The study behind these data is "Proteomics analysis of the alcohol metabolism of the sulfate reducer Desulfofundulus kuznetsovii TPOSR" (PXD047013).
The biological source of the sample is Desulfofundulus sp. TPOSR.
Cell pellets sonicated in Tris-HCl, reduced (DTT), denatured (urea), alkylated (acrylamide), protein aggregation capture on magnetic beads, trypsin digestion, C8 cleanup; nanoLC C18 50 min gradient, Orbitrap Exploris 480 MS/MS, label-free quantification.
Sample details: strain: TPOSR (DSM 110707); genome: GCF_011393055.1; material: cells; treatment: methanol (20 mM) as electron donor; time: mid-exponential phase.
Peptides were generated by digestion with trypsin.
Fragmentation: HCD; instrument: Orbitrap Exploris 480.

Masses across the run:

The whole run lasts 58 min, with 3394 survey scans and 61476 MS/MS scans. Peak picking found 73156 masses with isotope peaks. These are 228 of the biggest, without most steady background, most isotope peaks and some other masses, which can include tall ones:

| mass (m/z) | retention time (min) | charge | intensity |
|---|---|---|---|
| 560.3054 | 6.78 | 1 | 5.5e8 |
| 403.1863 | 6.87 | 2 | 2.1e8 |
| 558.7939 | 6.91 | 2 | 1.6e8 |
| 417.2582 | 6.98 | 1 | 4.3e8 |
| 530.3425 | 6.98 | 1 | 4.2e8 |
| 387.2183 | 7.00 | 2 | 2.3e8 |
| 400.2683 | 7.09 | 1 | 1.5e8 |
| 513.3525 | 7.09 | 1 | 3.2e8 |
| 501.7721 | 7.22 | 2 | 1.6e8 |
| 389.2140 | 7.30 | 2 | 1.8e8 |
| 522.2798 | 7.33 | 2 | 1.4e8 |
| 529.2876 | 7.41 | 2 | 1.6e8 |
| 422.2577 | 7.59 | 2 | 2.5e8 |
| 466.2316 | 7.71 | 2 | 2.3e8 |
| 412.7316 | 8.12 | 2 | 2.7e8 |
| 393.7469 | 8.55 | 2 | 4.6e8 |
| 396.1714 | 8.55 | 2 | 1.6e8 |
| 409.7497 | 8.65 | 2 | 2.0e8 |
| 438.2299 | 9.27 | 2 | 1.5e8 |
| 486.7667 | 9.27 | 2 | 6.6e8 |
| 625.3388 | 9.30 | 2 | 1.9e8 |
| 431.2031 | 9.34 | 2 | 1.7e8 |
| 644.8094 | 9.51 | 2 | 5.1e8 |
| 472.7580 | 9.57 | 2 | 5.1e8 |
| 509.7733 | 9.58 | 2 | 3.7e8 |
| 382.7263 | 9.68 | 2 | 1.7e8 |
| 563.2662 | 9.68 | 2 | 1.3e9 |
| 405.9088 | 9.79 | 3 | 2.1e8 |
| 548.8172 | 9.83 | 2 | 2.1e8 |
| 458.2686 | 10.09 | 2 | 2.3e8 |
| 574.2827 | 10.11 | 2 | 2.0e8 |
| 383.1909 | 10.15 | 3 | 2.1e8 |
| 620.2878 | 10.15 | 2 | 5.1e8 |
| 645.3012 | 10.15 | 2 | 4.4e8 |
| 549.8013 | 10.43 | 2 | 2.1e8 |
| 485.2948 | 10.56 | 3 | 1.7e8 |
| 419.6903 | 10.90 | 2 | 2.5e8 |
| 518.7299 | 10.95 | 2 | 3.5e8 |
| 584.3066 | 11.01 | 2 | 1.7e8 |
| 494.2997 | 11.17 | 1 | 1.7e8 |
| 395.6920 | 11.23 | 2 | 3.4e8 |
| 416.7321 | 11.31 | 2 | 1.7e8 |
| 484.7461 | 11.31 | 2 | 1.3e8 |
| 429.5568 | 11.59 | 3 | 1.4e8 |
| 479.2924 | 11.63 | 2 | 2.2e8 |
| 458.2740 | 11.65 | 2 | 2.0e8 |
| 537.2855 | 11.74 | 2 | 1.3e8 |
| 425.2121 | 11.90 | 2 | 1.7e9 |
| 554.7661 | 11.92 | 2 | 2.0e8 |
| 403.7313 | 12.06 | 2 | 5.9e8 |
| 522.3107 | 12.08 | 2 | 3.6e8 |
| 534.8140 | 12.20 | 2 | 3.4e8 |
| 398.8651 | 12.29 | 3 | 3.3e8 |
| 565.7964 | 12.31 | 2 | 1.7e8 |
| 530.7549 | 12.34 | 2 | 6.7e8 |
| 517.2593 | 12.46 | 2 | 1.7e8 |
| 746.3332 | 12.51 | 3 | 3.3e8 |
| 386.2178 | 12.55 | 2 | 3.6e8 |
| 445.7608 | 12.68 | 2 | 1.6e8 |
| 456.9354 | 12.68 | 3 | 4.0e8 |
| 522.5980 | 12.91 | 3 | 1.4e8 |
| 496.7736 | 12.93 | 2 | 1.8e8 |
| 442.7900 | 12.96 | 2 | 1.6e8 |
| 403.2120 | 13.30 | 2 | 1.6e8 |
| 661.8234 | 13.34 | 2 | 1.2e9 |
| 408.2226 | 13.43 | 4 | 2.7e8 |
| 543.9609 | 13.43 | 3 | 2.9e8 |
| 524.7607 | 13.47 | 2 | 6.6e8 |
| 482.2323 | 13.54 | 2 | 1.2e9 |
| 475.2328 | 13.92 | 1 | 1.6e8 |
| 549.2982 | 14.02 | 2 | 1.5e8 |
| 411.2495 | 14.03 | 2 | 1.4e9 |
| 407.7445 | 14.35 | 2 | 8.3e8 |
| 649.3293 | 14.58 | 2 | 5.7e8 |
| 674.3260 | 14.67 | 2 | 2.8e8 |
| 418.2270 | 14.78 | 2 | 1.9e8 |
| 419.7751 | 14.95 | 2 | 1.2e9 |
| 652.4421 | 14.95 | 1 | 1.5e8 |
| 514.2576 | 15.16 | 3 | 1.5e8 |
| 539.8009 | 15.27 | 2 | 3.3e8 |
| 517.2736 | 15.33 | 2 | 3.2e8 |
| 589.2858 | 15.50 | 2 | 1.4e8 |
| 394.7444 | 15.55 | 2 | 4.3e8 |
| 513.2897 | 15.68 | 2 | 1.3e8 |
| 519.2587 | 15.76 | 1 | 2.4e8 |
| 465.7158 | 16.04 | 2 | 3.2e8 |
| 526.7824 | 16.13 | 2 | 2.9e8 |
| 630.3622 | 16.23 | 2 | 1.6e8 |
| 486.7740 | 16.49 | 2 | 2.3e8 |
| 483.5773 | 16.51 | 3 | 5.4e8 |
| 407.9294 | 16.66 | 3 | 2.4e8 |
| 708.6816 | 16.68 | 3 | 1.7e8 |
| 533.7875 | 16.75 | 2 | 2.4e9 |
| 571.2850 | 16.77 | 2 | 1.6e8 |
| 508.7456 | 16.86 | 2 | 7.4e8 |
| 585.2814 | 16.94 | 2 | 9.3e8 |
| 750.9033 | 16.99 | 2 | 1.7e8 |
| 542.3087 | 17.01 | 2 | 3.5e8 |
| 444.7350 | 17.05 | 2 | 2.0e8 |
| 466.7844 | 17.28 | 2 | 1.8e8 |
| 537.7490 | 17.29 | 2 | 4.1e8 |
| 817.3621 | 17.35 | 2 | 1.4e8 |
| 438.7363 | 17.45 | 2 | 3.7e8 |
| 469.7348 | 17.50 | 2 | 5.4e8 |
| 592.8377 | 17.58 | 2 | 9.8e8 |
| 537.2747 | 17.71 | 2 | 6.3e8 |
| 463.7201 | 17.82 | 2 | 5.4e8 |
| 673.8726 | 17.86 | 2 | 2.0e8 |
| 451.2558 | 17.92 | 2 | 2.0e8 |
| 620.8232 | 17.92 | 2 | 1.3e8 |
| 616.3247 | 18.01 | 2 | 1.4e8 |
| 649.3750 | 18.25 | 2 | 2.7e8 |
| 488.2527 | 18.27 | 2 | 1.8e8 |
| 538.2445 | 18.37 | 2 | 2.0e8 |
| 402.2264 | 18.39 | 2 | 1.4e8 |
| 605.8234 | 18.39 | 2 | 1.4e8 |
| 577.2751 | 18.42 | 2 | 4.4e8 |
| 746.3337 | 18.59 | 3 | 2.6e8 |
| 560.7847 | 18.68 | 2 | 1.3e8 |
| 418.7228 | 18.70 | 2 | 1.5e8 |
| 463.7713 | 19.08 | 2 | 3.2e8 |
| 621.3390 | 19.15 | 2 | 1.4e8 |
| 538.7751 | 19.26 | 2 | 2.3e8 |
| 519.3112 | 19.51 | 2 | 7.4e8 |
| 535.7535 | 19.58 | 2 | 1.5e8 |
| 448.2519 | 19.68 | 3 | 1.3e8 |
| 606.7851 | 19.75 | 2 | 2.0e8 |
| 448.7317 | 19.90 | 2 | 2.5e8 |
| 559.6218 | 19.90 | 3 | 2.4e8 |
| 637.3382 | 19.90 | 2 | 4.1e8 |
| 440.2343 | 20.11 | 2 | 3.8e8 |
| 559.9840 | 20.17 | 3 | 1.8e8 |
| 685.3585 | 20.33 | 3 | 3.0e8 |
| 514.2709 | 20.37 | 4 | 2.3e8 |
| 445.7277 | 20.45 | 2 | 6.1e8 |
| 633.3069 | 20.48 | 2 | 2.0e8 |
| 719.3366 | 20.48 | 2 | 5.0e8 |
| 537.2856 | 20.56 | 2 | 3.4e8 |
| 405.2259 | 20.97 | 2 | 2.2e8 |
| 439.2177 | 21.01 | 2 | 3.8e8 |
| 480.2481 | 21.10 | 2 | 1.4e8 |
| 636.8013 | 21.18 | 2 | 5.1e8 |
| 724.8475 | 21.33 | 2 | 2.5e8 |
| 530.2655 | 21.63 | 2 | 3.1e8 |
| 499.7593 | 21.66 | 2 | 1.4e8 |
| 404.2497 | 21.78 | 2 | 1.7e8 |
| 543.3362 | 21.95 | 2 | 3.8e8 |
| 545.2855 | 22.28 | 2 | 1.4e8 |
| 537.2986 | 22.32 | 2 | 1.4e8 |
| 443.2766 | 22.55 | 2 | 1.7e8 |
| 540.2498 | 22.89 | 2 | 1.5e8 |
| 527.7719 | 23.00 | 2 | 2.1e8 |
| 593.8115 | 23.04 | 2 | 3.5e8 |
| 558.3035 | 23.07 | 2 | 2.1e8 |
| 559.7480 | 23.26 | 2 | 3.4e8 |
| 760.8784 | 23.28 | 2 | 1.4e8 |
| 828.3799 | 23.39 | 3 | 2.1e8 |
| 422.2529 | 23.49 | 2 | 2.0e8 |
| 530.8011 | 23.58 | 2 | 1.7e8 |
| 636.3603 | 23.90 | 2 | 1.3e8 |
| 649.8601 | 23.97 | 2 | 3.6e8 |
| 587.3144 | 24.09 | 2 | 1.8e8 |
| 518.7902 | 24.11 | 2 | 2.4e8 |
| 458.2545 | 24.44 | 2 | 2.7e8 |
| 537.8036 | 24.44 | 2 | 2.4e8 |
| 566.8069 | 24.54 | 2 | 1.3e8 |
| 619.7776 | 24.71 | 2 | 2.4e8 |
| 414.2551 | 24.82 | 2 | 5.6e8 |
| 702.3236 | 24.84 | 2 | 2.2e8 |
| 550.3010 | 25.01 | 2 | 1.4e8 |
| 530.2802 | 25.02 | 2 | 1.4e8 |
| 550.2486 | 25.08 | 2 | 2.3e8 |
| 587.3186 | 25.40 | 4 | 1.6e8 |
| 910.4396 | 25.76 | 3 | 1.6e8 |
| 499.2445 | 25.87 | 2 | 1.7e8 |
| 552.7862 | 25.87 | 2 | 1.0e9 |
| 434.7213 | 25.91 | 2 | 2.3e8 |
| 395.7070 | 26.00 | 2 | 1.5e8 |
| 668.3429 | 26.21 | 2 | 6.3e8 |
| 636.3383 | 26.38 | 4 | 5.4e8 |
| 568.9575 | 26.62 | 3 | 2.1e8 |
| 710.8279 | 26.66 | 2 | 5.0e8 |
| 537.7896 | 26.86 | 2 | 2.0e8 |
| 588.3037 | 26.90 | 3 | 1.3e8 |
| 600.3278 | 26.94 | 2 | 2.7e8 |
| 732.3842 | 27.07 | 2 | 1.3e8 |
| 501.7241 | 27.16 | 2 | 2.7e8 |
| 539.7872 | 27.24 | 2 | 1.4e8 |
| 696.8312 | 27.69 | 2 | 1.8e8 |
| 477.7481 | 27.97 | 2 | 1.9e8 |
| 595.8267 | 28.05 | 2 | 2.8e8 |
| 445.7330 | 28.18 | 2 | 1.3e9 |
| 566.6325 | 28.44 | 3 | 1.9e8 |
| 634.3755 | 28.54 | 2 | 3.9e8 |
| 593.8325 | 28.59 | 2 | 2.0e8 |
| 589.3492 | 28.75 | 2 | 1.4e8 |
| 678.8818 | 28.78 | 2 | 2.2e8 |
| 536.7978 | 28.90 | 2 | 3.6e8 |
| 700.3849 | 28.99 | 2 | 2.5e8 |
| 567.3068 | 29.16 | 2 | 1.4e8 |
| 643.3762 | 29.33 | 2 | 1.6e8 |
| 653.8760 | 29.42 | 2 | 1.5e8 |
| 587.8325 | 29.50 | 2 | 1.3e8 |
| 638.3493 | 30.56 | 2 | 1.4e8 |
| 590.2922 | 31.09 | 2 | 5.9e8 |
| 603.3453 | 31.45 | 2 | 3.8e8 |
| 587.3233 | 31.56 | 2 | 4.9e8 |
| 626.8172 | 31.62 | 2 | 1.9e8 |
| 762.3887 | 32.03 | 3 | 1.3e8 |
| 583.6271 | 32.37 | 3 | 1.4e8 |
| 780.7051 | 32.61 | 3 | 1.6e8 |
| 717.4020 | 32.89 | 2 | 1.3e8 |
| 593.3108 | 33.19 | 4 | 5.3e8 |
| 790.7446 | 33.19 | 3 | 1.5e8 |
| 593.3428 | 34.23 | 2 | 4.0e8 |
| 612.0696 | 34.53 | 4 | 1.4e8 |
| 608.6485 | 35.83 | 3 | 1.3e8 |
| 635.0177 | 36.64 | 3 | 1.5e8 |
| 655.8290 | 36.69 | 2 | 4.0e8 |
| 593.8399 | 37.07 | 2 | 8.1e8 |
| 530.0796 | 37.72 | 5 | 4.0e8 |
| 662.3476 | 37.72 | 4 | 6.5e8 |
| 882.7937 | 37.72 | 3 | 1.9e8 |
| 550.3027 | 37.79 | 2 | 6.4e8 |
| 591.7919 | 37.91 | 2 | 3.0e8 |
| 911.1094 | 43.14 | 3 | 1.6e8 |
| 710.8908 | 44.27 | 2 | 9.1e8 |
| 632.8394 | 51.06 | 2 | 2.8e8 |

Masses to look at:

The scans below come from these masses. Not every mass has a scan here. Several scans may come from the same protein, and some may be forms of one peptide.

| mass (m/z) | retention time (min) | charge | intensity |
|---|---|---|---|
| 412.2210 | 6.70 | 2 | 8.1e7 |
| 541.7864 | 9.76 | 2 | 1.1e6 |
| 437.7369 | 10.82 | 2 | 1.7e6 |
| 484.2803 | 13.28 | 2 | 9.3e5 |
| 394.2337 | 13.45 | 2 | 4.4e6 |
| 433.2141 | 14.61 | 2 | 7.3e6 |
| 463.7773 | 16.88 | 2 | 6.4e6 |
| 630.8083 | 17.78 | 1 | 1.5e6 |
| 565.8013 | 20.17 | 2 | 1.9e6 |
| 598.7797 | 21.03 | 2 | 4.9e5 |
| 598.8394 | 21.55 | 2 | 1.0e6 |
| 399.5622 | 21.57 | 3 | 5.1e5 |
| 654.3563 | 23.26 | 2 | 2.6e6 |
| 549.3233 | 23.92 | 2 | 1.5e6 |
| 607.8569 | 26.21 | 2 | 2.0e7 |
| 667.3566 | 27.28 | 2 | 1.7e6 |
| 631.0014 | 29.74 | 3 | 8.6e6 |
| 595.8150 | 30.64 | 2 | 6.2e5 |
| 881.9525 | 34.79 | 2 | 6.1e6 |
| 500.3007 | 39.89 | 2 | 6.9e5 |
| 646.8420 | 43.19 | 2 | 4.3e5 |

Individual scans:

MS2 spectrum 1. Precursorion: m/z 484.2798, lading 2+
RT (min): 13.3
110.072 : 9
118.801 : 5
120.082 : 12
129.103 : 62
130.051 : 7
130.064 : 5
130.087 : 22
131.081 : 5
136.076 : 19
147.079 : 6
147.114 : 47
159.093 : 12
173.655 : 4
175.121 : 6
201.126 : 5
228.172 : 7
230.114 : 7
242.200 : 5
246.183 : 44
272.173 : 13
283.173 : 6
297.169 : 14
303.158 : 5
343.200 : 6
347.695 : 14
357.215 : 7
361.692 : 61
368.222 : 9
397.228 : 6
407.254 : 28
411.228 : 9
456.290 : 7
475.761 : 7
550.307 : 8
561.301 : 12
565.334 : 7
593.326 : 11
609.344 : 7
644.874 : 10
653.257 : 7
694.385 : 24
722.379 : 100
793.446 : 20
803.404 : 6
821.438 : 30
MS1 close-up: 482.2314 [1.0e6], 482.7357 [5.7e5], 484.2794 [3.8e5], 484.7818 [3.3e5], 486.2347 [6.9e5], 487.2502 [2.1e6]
Peak identities: 147.114 is y1; 246.183 is y2; 561.301 is y4; 407.254 is b3; 593.326 is b4; 297.169 is b4^2; 722.379 is b5; 361.692 is b5^2; 821.438 is b6; 411.228 is b6^2; 129.103 is y1-H2O; 130.087 is y1-NH3; 228.172 is y2-H2O; 357.215 is y3-H2O; 793.446 is y6-H2O; 397.228 is y6-H2O^2; 242.200 is a2; 694.385 is a5; 475.761 is parent-NH3^2; 110.072 is immonium H; 159.093 is immonium W
Ranked matches: {"RIHWEVK": "70%"}
Protein: Imidazole glycerol phosphate synthase subunit HisH (hisH, A0A1M6IUJ3, Desulfofundulus thermosubterraneus), if the peptide is right

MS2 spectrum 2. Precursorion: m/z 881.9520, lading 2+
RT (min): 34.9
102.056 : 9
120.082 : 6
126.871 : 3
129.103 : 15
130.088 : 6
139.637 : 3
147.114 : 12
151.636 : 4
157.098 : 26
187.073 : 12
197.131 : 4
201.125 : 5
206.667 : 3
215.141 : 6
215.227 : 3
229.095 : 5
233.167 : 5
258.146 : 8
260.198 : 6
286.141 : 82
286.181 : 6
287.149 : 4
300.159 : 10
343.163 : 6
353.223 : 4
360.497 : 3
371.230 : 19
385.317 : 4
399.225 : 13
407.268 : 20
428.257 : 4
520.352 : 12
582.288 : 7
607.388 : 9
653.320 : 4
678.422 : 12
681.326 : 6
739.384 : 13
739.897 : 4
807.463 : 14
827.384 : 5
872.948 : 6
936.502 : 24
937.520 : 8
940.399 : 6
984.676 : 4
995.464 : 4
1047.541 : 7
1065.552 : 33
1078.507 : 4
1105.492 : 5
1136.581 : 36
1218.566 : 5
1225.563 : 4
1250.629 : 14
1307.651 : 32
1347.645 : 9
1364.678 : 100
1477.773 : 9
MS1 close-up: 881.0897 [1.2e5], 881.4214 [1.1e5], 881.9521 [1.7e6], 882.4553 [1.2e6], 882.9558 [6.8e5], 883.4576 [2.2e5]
Peak identities: 147.114 is y1; 260.198 is y2; 407.268 is y3; 520.352 is y4; 607.388 is y5; 678.422 is y6; 807.463 is y7; 936.502 is y8; 1065.552 is y9; 1136.581 is y10; 1250.629 is y11; 1307.651 is y12; 1364.678 is y13; 1477.773 is y14; 739.384 is y14^2; 157.098 is b2; 286.141 is b3; 399.225 is b4; 827.384 is b9; 130.088 is y1-NH3; 1047.541 is y9-H2O; 1347.645 is y13-NH3; 681.326 is b8-NH3; 129.103 is a2; 258.146 is a3; 371.230 is a4; 872.948 is parent-H2O^2; 187.073 is GE internal; 201.125 is SL internal; 229.095 is GGN internal; 300.159 is GEI internal; 102.056 is immonium E; 120.082 is immonium F
Ranked matches: {"VGEIGGNAEEEASLFIK": "99%"}
Protein: Succinate--CoA ligase [ADP-forming] subunit alpha (sucD, A0A1M6BJV2, Desulfofundulus thermosubterraneus)

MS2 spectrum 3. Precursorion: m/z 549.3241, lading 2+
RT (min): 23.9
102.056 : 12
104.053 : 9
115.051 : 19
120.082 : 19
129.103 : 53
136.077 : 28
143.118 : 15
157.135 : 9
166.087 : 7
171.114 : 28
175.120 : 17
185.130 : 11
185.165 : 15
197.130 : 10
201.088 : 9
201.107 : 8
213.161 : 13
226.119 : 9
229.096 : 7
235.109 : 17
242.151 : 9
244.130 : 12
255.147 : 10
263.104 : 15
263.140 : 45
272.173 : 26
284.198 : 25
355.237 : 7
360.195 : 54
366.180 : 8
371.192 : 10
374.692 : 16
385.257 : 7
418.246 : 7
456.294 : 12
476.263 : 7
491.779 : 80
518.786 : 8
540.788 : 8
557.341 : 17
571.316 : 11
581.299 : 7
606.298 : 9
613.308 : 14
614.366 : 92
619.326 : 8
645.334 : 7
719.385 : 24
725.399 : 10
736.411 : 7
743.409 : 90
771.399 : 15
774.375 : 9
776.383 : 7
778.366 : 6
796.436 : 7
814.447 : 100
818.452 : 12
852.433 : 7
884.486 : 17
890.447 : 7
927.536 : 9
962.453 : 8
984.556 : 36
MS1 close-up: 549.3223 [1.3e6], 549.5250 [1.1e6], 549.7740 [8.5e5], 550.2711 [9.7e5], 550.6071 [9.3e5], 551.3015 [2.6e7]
Peak identities: 175.120 is y1; 272.173 is y2; 385.257 is y3; 456.294 is y4; 557.341 is y5; 614.366 is y6; 743.409 is y7; 814.447 is y8; 927.536 is y9; 984.556 is y10; 171.114 is b2; 284.198 is b3; 355.237 is b4; 255.147 is y2-NH3; 725.399 is y7-H2O; 796.436 is y8-H2O; 143.118 is a2; 157.135 is LA-CO internal; 185.130 is LA internal; 201.088 is AE internal; 242.151 is GLA internal; 371.192 is GLAE internal; 102.056 is immonium E
Ranked matches: {"LGLAEGTALPR": "99%"}
Protein: Phosphoribosylaminoimidazole-succinocarboxamide synthase (purC, A0A1M6IVI9, Desulfofundulus thermosubterraneus)

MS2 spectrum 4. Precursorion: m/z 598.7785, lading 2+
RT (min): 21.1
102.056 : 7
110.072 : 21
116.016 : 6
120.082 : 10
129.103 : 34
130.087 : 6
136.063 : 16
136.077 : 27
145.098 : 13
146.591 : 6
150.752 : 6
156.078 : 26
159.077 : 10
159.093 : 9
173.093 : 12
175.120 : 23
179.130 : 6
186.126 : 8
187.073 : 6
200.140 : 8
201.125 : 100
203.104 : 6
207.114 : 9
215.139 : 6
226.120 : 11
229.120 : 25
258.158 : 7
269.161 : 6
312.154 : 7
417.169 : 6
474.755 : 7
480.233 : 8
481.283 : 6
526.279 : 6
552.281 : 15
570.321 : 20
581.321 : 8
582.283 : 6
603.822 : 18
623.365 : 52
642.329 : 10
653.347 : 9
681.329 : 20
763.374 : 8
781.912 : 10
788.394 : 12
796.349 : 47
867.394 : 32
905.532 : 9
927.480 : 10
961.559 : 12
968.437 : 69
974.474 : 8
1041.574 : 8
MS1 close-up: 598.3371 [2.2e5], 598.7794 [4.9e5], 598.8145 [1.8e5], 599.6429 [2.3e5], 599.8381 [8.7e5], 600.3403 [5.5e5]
Peak identities: 175.120 is y1; 552.281 is y4; 681.329 is y5; 796.349 is y6; 867.394 is y7; 968.437 is y8; 229.120 is b2; 312.154 is b3-H2O; 201.125 is a2; 145.098 is TA-CO internal; 159.077 is AD-CO internal; 173.093 is TA internal; 187.073 is AD internal; 215.139 is IT internal; 102.056 is immonium E; 136.077 is immonium Y
Ranked matches: {"DITADEYVDR": "99%"}
Protein: Acetolactate synthase small subunit (SAMN02745219_01103, A0A1M6E5A2, Desulfofundulus thermosubterraneus)

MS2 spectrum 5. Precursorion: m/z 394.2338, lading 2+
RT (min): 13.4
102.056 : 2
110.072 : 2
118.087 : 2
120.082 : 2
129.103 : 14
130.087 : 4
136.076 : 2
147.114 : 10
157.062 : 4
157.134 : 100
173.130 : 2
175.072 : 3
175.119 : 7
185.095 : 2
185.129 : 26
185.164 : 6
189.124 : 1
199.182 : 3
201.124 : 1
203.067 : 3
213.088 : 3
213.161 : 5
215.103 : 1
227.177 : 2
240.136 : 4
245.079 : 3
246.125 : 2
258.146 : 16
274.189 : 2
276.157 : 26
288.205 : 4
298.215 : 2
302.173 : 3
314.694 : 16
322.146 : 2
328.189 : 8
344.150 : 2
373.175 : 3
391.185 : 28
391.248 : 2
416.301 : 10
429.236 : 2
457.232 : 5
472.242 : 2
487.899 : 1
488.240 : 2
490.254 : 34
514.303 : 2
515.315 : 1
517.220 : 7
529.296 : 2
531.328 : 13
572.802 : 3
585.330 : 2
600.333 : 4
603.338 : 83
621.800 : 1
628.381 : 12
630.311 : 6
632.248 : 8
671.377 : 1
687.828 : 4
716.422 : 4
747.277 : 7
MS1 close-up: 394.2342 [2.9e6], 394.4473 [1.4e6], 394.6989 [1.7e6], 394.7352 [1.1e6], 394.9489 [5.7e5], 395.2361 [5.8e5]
Peak identities: 147.114 is y1; 276.157 is y2; 391.185 is y3; 490.254 is y4; 603.338 is y5; 302.173 is y5^2; 716.422 is y6; 185.129 is b2; 298.215 is b3; 129.103 is y1-H2O; 130.087 is y1-NH3; 258.146 is y2-H2O; 373.175 is y3-H2O; 472.242 is y4-H2O; 585.330 is y5-H2O; 157.134 is a2; 185.164 is IV-CO internal; 199.182 is II-CO internal; 213.161 is IV internal; 215.103 is VD internal; 227.177 is II internal; 245.079 is DE internal; 328.189 is IVD internal; 457.232 is IVDE internal; 102.056 is immonium E
Ranked matches: {"AIIVDEK": "95%"}
Protein: Succinate--CoA ligase [ADP-forming] subunit alpha (sucD, A0A1M6BJV2, Desulfofundulus thermosubterraneus)

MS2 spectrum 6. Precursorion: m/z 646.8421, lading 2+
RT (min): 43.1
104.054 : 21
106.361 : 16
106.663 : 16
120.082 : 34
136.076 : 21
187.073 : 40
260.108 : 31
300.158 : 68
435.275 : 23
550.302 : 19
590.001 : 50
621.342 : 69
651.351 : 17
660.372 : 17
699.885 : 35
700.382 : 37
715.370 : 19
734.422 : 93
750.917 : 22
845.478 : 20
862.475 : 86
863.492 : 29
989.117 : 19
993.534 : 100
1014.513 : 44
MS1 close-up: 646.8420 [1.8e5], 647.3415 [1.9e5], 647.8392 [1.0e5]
Peak identities: 435.275 is y3; 550.302 is y4; 621.342 is y5; 734.422 is y6; 862.475 is y7; 993.534 is y8; 187.073 is b2; 300.158 is b3; 260.108 is MQ internal; 104.054 is immonium M; 120.082 is immonium F
Ranked matches: {"GEIMQIADIFR": "99%"}
Protein: Acetolactate synthase small subunit (SAMN02745219_01103, A0A1M6E5A2, Desulfofundulus thermosubterraneus)

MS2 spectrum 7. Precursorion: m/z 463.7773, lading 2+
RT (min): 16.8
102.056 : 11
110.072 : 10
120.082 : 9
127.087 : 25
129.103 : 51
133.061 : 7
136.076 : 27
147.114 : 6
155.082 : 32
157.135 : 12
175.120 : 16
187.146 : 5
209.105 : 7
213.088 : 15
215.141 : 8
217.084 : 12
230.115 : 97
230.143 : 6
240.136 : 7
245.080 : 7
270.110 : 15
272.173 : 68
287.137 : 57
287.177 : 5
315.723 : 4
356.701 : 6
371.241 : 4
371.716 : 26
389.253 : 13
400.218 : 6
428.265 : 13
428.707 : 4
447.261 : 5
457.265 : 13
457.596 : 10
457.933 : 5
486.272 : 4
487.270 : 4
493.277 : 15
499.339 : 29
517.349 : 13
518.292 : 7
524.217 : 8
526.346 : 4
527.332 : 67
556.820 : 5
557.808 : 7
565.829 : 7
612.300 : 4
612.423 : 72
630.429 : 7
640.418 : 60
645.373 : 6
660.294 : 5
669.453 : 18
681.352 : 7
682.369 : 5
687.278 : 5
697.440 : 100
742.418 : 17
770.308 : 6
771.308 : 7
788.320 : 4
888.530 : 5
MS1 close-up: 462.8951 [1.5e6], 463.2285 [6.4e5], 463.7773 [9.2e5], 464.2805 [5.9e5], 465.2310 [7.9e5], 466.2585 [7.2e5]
Peak identities: 133.061 is y1; 230.115 is y2; 287.137 is y3; 400.218 is y4; 428.265 is b4; 527.332 is b5; 640.418 is b6; 697.440 is b7; 213.088 is y2-NH3; 270.110 is y3-NH3; 499.339 is a5; 612.423 is a6
Ranked matches: {"RGTIVIGPN": "99%"}
Protein: Succinate--CoA ligase [ADP-forming] subunit alpha (sucD, A0A1M6BJV2, Desulfofundulus thermosubterraneus)

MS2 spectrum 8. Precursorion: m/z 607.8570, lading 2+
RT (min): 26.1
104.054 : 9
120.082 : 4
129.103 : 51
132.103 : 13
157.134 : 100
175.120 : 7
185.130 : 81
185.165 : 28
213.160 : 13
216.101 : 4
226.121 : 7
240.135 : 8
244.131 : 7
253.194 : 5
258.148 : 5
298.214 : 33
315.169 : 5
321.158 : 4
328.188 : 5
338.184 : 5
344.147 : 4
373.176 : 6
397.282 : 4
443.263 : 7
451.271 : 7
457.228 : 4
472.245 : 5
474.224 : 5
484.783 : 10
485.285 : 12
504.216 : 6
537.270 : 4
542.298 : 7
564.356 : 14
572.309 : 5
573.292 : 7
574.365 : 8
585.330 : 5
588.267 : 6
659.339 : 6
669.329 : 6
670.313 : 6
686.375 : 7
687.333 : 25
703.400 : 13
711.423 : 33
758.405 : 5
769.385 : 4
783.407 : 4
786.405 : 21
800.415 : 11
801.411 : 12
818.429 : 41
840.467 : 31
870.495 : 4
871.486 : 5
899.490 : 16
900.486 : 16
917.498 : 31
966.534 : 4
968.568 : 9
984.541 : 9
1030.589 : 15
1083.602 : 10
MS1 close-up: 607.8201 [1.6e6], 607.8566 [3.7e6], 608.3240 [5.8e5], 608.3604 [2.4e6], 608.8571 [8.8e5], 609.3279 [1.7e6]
Relative to scan 5, this peptide measures about 427.25 Da heavier. The peaks in common include scan 5's b2 and b3. Moved by the same mass: scan 5's y1 to 574.365 (y5 here), y2 to 703.400 (y6 here), y3 to 818.429 (y7 here), y4 to 917.498 (y8 here), y5 to 1030.589 (y9 here).
Peak identities: 132.103 is y1; 574.365 is y5; 703.400 is y6; 818.429 is y7; 917.498 is y8; 1030.589 is y9; 185.130 is b2; 298.214 is b3; 397.282 is b4; 870.495 is b8; 984.541 is b9; 1083.602 is b10; 542.298 is b10^2; 213.160 is y2-H2O; 328.188 is y3-NH3; 686.375 is y6-NH3; 800.415 is y7-H2O; 801.411 is y7-NH3; 899.490 is y8-H2O; 966.534 is b9-H2O; 157.134 is a2; 216.101 is TN internal; 240.135 is EK-H2O internal; 258.148 is EK internal; 315.169 is TNV internal; 344.147 is VDE internal; 373.176 is DEK internal; 443.263 is KTNV internal; 457.228 is IVDE internal; 472.245 is VDEK internal; 474.224 is DEKT internal; 900.486 is y8-H2O+i
Ranked matches: {"AIIVDEKTNVL": "99%"}
Protein: Succinate--CoA ligase [ADP-forming] subunit alpha (sucD, A0A1M6BJV2, Desulfofundulus thermosubterraneus)

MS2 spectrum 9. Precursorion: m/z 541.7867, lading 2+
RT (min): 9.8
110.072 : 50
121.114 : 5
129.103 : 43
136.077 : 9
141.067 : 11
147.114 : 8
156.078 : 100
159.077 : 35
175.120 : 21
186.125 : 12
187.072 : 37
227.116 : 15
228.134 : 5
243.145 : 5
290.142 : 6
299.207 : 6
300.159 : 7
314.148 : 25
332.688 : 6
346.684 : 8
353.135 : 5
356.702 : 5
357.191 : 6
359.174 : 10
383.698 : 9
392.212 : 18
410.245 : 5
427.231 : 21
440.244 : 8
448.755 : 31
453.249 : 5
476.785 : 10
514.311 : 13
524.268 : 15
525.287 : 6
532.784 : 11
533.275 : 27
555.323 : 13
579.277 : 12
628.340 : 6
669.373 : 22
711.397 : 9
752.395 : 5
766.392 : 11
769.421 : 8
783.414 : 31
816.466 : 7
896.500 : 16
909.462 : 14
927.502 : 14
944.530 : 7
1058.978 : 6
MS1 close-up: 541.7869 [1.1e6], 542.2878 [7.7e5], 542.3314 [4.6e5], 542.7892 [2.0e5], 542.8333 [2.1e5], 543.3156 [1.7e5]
Peak identities: 156.078 is y1; 227.116 is y2; 314.148 is y3; 427.231 is y4; 555.323 is y5; 669.373 is y6; 783.414 is y7; 392.212 is y7^2; 896.500 is y8; 448.755 is y8^2; 187.072 is b2; 300.159 is b3; 769.421 is b7; 927.502 is b9; 766.392 is y7-NH3; 383.698 is y7-NH3^2; 440.244 is y8-NH3^2; 752.395 is b7-NH3; 159.077 is a2; 532.784 is parent-H2O^2; 533.275 is parent-NH3^2; 228.134 is LN internal; 243.145 is NK internal; 357.191 is NNK internal; 110.072 is immonium H
Ranked matches: {"GELNNKISAH": "99%"}
Protein: Phosphoribosylaminoimidazole-succinocarboxamide synthase (purC, A0A1M6IVI9, Desulfofundulus thermosubterraneus)

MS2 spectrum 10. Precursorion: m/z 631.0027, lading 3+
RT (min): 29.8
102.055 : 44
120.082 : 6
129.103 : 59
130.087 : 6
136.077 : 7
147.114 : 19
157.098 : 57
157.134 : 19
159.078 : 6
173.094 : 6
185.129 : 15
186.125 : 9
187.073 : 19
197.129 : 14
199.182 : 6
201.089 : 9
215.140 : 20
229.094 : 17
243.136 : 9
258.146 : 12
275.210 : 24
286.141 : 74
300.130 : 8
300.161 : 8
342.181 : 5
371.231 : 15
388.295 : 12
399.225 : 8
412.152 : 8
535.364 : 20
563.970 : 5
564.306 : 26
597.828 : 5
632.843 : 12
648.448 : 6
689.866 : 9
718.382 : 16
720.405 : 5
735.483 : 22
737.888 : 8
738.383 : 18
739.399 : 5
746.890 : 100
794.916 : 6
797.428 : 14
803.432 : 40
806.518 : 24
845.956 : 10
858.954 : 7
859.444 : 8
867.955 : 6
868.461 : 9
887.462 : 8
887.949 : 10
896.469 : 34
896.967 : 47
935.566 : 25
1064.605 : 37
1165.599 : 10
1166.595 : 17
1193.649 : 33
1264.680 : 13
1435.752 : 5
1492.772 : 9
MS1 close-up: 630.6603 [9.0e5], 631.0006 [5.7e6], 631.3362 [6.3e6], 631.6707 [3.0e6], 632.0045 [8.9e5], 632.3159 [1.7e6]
Relative to scan 2, the neutral mass is about 128.10 Da heavier. Recurring here: that scan's b2, b3, b4 and y1. Shifted by that mass: scan 2's y2 to 388.295 (y3 here), y3 to 535.364 (y4 here), y4 to 648.448 (y5 here), y5 to 735.483 (y6 here), y6 to 806.518 (y7 here).
Peak identities: 147.114 is y1; 275.210 is y2; 388.295 is y3; 535.364 is y4; 648.448 is y5; 735.483 is y6; 806.518 is y7; 935.566 is y8; 1064.605 is y9; 1193.649 is y10; 1264.680 is y11; 632.843 is y11^2; 689.866 is y12^2; 1435.752 is y13; 718.382 is y13^2; 1492.772 is y14; 746.890 is y14^2; 803.432 is y15^2; 867.955 is y16^2; 896.469 is y17^2; 157.098 is b2; 286.141 is b3; 399.225 is b4; 130.087 is y1-NH3; 737.888 is y14-H2O^2; 738.383 is y14-NH3^2; 794.916 is y15-NH3^2; 858.954 is y16-H2O^2; 859.444 is y16-NH3^2; 887.462 is y17-H2O^2; 887.949 is y17-NH3^2; 129.103 is a2; 258.146 is a3; 371.231 is a4; 159.078 is AS internal; 173.094 is AE-CO internal; 187.073 is GE internal; 201.089 is AE internal; 215.140 is EI-CO internal; 229.094 is GGN internal; 243.136 is EI internal; 300.130 is GGNA internal; 342.181 is IGGN internal; 102.055 is immonium E; 120.082 is immonium F; 868.461 is y16^2+i; 896.967 is y17^2+i
Ranked matches: {"VGEIGGNAEEEASLFIKK": "99%"}
Protein: Succinate--CoA ligase [ADP-forming] subunit alpha (sucD, A0A1M6BJV2, Desulfofundulus thermosubterraneus)

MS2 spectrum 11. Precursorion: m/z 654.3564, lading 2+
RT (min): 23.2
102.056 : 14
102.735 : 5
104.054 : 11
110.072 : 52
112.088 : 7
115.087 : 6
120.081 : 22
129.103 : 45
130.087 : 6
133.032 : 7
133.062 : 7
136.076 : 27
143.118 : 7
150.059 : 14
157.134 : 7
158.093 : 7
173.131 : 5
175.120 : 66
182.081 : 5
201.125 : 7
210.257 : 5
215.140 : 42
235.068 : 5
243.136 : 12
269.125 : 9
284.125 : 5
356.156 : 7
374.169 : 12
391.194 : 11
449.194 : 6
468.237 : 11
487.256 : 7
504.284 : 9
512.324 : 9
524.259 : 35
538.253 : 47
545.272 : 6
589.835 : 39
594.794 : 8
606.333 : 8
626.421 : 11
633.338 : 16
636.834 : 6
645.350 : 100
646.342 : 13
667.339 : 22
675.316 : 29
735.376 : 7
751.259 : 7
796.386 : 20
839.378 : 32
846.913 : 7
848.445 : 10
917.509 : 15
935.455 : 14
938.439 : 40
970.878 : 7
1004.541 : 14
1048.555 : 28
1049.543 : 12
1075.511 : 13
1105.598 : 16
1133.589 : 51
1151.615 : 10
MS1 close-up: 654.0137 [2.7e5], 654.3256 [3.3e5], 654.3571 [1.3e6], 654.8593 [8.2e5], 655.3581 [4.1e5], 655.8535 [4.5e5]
Peak identities: 175.120 is y1; 391.194 is y3; 504.284 is y4; 667.339 is y5; 796.386 is y6; 589.835 is y9^2; 243.136 is b2; 512.324 is b4; 917.509 is b7; 1004.541 is b8; 1133.589 is b9; 158.093 is y1-NH3; 374.169 is y3-NH3; 487.256 is y4-NH3; 935.455 is y7-NH3; 468.237 is y7-NH3^2; 1048.555 is y8-NH3; 102.056 is a1; 215.140 is a2; 1105.598 is a9; 645.350 is parent-H2O^2; 201.125 is LS internal; 112.088 is immonium R-NH3; 136.076 is immonium Y
Ranked matches: {"EILREYLSER": "99%"}
Protein: Phosphoribosylaminoimidazole-succinocarboxamide synthase (purC, A0A1M6IVI9, Desulfofundulus thermosubterraneus)

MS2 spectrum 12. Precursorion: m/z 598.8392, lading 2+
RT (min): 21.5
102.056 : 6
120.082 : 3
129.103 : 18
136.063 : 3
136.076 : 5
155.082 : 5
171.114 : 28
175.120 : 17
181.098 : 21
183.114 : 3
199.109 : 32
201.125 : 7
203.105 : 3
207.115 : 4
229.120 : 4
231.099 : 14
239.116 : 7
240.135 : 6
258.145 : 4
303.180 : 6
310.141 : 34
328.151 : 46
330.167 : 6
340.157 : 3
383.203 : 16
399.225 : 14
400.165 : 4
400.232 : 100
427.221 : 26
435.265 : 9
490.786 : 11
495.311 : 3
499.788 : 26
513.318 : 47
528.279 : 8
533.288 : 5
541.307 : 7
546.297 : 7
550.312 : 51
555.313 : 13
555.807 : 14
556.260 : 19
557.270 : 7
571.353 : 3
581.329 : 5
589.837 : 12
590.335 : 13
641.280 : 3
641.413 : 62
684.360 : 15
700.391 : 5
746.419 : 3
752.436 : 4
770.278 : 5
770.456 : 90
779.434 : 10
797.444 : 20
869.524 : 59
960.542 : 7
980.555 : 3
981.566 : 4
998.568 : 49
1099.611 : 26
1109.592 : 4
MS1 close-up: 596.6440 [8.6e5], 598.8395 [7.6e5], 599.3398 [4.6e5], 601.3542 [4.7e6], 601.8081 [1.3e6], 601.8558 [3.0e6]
Peak identities: 175.120 is y1; 303.180 is y3; 400.232 is y4; 513.318 is y5; 641.413 is y6; 770.456 is y7; 869.524 is y8; 435.265 is y8^2; 998.568 is y9; 499.788 is y9^2; 1099.611 is y10; 550.312 is y10^2; 199.109 is b2; 328.151 is b3; 427.221 is b4; 556.260 is b5; 684.360 is b6; 797.444 is b7; 399.225 is b7^2; 383.203 is y4-NH3; 980.555 is y9-H2O; 490.786 is y9-H2O^2; 541.307 is y10-H2O^2; 181.098 is b2-H2O; 310.141 is b3-H2O; 779.434 is b7-H2O; 171.114 is a2; 589.837 is parent-H2O^2; 155.082 is PG internal; 201.125 is EV-CO internal; 203.105 is TE-CO internal; 229.120 is EV internal; 231.099 is TE internal; 240.135 is EK-H2O internal; 258.145 is EK internal; 330.167 is TEV internal; 102.056 is immonium E; 590.335 is parent-H2O^2+i; 981.566 is y9-H2O+i
Ranked matches: {"PTEVEKIPGAR": "99%"}
Protein: 4-hydroxy-tetrahydrodipicolinate reductase (dapB, A0A1M6B6A5, Desulfofundulus thermosubterraneus)

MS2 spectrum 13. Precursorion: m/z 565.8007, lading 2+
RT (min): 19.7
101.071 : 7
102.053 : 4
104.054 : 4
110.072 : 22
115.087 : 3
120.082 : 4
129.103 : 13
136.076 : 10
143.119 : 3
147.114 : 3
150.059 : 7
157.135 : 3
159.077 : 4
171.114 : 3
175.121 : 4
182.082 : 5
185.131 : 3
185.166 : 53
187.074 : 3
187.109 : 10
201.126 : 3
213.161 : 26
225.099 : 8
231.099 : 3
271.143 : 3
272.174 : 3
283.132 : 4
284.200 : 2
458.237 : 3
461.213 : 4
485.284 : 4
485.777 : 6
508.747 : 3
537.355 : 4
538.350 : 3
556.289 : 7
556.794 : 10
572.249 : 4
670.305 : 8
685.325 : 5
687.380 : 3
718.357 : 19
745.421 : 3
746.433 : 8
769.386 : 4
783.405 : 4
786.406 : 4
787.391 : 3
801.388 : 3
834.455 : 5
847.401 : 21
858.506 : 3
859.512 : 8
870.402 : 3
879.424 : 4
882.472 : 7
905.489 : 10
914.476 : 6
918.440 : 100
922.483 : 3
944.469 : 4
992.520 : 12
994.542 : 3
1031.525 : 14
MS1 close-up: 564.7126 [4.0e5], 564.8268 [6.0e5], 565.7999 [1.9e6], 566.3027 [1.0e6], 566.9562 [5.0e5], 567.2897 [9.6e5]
Peak identities: 150.059 is y1; 461.213 is y4; 718.357 is y6; 847.401 is y7; 918.440 is y8; 1031.525 is y9; 213.161 is b2; 284.200 is b3; 882.472 is b8; 185.166 is a2; 556.794 is parent-H2O^2; 157.135 is LA-CO internal; 185.131 is LA internal; 231.099 is ET internal; 458.237 is AETR internal; 104.054 is immonium M
Ranked matches: {"VLAETRPDVM": "99%"}
Protein: 4-hydroxy-tetrahydrodipicolinate reductase (dapB, A0A1M6B6A5, Desulfofundulus thermosubterraneus)

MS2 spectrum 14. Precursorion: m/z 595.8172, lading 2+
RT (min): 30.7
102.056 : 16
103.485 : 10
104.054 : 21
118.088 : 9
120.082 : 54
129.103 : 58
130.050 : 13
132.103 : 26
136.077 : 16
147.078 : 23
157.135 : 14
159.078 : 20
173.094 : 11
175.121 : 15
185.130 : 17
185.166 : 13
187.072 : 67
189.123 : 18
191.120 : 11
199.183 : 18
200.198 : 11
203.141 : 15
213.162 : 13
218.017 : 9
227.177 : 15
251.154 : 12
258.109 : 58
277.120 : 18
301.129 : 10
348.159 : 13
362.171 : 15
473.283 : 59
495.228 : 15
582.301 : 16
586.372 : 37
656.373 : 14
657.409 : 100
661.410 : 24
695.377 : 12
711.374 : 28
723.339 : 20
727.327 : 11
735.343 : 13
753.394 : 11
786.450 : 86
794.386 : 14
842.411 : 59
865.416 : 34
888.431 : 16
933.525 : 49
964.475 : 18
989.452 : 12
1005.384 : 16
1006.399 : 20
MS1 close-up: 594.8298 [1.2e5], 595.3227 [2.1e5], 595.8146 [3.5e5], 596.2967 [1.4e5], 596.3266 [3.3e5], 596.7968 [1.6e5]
Peak identities: 175.121 is y1; 473.283 is y5; 586.372 is y6; 657.409 is y7; 786.450 is y8; 933.525 is y9; 187.072 is b2; 258.109 is b3; 842.411 is b9-H2O; 159.078 is a2; 157.135 is AI-CO internal; 185.130 is AI internal; 277.120 is FE internal; 348.159 is AFE internal; 102.056 is immonium E; 120.082 is immonium F
Ranked matches: {"DAAFEAIAAGVR": "99%"}
Protein: Succinate--CoA ligase [ADP-forming] subunit alpha (sucD, A0A1M6BJV2, Desulfofundulus thermosubterraneus)

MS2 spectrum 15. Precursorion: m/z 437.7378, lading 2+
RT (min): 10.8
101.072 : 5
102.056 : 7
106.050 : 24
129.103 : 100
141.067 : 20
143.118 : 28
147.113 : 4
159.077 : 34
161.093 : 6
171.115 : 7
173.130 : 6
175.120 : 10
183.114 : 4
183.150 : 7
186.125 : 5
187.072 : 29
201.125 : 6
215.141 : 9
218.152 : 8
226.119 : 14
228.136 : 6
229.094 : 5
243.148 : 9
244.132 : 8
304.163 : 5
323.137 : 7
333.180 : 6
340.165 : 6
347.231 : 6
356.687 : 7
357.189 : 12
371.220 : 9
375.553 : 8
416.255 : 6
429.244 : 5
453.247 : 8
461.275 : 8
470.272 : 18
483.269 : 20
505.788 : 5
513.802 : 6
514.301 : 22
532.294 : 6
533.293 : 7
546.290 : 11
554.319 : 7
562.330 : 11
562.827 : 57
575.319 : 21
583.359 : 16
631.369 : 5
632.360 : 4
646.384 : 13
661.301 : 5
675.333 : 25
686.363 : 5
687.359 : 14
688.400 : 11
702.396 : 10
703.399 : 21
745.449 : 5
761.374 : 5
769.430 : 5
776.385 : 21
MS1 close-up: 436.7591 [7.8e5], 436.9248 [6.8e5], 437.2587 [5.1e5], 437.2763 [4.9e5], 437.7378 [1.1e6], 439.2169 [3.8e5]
Compared with scan 9, the neutral mass is about 208.10 Da lighter. Recurring here: that scan's b2 and b7. Moved by the same mass: scan 9's y3 to 106.050 (y1 here), y5 to 347.231 (y3 here), y6 to 461.275 (y4 here), y7 to 575.319 (y5 here), y8 to 688.400 (y6 here).
Peak identities: 106.050 is y1; 347.231 is y3; 461.275 is y4; 575.319 is y5; 688.400 is y6; 187.072 is b2; 769.430 is b7; 201.125 is y2-H2O; 159.077 is a2; 102.056 is immonium E
Ranked matches: {"GELNNKIS": "98%"}
Protein: Phosphoribosylaminoimidazole-succinocarboxamide synthase (purC, A0A1M6IVI9, Desulfofundulus thermosubterraneus)

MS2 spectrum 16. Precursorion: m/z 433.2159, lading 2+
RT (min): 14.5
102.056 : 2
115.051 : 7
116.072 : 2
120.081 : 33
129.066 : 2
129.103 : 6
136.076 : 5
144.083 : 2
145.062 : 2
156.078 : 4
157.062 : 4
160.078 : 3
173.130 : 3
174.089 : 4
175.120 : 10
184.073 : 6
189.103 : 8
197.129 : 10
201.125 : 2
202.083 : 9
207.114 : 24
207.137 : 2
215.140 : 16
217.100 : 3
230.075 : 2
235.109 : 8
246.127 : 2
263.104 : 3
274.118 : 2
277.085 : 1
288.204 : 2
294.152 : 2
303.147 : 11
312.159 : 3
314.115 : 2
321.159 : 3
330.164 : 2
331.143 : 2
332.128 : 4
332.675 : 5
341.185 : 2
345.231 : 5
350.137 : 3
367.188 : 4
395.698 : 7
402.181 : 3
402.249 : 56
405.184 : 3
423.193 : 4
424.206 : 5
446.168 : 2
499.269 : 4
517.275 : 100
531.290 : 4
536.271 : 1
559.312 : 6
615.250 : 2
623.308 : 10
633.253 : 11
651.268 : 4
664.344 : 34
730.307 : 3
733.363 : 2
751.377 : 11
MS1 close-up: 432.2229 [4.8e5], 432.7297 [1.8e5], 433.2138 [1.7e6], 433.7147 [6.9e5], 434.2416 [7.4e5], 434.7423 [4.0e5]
Peak identities: 175.120 is y1; 288.204 is y2; 402.249 is y4; 517.275 is y5; 664.344 is y6; 332.675 is y6^2; 751.377 is y7; 115.051 is b2; 202.083 is b3; 499.269 is y5-H2O; 733.363 is y7-H2O; 367.188 is y7-H2O^2; 395.698 is y8-H2O^2; 184.073 is b3-H2O; 331.143 is b4-H2O; 446.168 is b5-H2O; 174.089 is a3; 424.206 is parent-H2O^2; 145.062 is GS internal; 207.114 is SF-CO internal; 217.100 is SF-H2O internal; 235.109 is SF internal; 263.104 is FD internal; 332.128 is SFD-H2O internal; 350.137 is SFD internal; 120.081 is immonium F
Ranked matches: {"GGSFDGGIR": "99%"}
Protein: 4-hydroxy-tetrahydrodipicolinate reductase (dapB, A0A1M6B6A5, Desulfofundulus thermosubterraneus)

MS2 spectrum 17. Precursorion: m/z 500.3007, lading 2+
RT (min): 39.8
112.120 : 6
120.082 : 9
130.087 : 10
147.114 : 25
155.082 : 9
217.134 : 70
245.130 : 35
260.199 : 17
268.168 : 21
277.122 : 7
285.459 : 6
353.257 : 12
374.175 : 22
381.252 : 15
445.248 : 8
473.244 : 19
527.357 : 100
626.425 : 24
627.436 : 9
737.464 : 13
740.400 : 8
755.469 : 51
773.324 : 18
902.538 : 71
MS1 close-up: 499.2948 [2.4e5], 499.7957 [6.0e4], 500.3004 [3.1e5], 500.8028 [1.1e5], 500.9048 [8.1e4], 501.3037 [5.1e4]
Peak identities: 147.114 is y1; 260.199 is y2; 527.357 is y5; 626.425 is y6; 755.469 is y7; 902.538 is y8; 245.130 is b2; 374.175 is b3; 473.244 is b4; 740.400 is b7; 130.087 is y1-NH3; 737.464 is y7-H2O; 217.134 is a2; 445.248 is a4; 155.082 is PG internal; 268.168 is PGL internal; 277.122 is FE internal; 381.252 is PGLI internal; 120.082 is immonium F
Ranked matches: {"PFEVPGLIK": "65%", "PFEVPGLLK": "35%"}
The sequence fits with Ile and with Leu.
Protein: Succinate--CoA ligase [ADP-forming] subunit alpha (sucD, A0A1M6BJV2, Desulfofundulus thermosubterraneus)

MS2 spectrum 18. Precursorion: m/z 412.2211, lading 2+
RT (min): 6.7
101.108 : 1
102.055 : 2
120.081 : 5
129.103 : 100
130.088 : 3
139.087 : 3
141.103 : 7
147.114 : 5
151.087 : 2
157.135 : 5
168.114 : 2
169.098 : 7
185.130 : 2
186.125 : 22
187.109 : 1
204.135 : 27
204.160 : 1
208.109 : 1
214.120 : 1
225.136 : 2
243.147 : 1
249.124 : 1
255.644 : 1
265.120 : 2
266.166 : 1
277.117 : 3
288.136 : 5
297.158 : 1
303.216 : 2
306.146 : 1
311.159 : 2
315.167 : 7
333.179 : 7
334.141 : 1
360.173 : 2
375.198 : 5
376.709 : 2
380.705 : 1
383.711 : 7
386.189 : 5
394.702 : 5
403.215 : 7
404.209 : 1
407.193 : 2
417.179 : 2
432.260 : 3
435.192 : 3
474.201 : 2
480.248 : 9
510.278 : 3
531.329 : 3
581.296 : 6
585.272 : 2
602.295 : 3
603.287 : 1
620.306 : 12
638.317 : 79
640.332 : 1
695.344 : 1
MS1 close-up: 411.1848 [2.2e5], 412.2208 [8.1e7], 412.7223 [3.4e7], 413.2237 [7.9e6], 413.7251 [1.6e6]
Peak identities: 147.114 is y1; 204.135 is y2; 333.179 is y3; 480.248 is y4; 581.296 is y5; 638.317 is y6; 383.711 is y7^2; 186.125 is b2; 243.147 is b3; 620.306 is b6; 129.103 is y1-H2O; 130.088 is y1-NH3; 187.109 is y2-NH3; 315.167 is y3-H2O; 375.198 is y7-NH3^2; 168.114 is b2-H2O; 169.098 is b2-NH3; 225.136 is b3-H2O; 602.295 is b6-H2O; 403.215 is parent-H2O^2; 249.124 is TF internal; 277.117 is FE internal; 288.136 is GTF-H2O internal; 306.146 is GTF internal; 334.141 is FEG internal; 435.192 is GTFE internal; 101.108 is immonium K; 102.055 is immonium E; 120.081 is immonium F
Ranked matches: {"GKGTFEGK": "99%"}
Protein: Succinate--CoA ligase [ADP-forming] subunit alpha (sucD, A0A1M6BJV2, Desulfofundulus thermosubterraneus)

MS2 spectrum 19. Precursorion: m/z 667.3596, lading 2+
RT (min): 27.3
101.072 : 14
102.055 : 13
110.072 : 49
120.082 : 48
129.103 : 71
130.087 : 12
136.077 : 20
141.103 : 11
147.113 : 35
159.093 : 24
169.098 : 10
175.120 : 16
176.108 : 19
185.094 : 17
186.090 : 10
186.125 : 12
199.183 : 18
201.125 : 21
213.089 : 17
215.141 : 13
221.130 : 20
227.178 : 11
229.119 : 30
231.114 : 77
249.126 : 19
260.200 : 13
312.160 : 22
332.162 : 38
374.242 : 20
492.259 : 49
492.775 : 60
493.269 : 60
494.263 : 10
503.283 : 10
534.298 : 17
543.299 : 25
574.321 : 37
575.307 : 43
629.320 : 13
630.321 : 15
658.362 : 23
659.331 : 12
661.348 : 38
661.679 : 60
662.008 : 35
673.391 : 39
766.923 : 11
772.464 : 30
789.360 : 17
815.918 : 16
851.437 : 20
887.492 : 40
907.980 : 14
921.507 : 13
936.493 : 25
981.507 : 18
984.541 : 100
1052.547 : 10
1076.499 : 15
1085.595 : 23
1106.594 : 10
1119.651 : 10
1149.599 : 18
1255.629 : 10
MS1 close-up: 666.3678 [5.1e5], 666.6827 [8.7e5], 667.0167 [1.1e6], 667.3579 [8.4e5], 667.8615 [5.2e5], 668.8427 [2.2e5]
Peak identities: 147.113 is y1; 260.200 is y2; 374.242 is y3; 503.283 is y4; 574.321 is y5; 673.391 is y6; 772.464 is y7; 887.492 is y8; 984.541 is y9; 492.775 is y9^2; 1085.595 is y10; 543.299 is y10^2; 249.126 is b2; 129.103 is y1-H2O; 130.087 is y1-NH3; 534.298 is y10-H2O^2; 231.114 is b2-H2O; 332.162 is b3-H2O; 221.130 is a2; 658.362 is parent-H2O^2; 185.094 is PD-CO internal; 213.089 is PD internal; 312.160 is PDV internal; 102.055 is immonium E; 120.082 is immonium F
Ranked matches: {"FTTPDVVAENIK": "99%"}
Protein: 4-hydroxy-tetrahydrodipicolinate reductase (dapB, A0A1M6B6A5, Desulfofundulus thermosubterraneus)

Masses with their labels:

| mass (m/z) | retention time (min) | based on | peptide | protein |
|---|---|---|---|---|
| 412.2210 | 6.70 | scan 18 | GKGTFEGK | sucD |
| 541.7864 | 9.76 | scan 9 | GELNNKISAH | purC |
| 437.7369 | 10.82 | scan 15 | GELNNKIS | purC |
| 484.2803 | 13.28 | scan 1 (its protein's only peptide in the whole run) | RIHWEVK (uncertain) | hisH, if the peptide is right (rests on one peptide) |
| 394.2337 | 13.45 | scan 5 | AIIVDEK | sucD |
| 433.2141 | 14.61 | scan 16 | GGSFDGGIR | dapB |
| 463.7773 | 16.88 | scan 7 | RGTIVIGPN | sucD |
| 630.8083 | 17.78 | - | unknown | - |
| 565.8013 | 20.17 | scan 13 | VLAETRPDVM | dapB |
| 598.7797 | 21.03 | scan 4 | DITADEYVDR | Acetolactate synthase small subunit (A0A1M6E5A2) |
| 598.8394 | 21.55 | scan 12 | PTEVEKIPGAR | dapB |
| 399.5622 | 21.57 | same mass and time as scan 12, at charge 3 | PTEVEKIPGAR | dapB |
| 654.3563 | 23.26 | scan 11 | EILREYLSER | purC |
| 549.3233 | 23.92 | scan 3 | LGLAEGTALPR | purC |
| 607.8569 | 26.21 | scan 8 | AIIVDEKTNVL | sucD |
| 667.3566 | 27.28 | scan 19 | FTTPDVVAENIK | dapB |
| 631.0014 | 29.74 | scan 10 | VGEIGGNAEEEASLFIKK | sucD |
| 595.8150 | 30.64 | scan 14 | DAAFEAIAAGVR | sucD |
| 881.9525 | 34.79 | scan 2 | VGEIGGNAEEEASLFIK | sucD |
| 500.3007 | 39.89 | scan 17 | PFEVPGLIK (I or L uncertain) | sucD |
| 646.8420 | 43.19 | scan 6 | GEIMQIADIFR | Acetolactate synthase small subunit (A0A1M6E5A2) |

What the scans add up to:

- Scans 2, 5, 7, 8, 10, 14, 17 and 18: 8 peptides of Succinate--CoA ligase [ADP-forming] subunit alpha (sucD, A0A1M6BJV2, Desulfofundulus thermosubterraneus). These scans cover residues 2-12, 80-91, 115-123, 207-224, 254-261 and 276-284 of its 288 residues.
- Scans 3, 9, 11 and 15: 4 peptides of Phosphoribosylaminoimidazole-succinocarboxamide synthase (purC, A0A1M6IVI9, Desulfofundulus thermosubterraneus). These scans cover residues 47-56, 105-115 and 160-169 of its 234 residues.
- Scans 4 and 6: 2 peptides of Acetolactate synthase small subunit (SAMN02745219_01103, A0A1M6E5A2, Desulfofundulus thermosubterraneus). These scans cover residues 75-84 and 99-109 of its 172 residues.
- Scans 12, 13, 16 and 19: 4 peptides of 4-hydroxy-tetrahydrodipicolinate reductase (dapB, A0A1M6B6A5, Desulfofundulus thermosubterraneus). These scans cover residues 50-59, 62-73 and 172-191 of its 254 residues.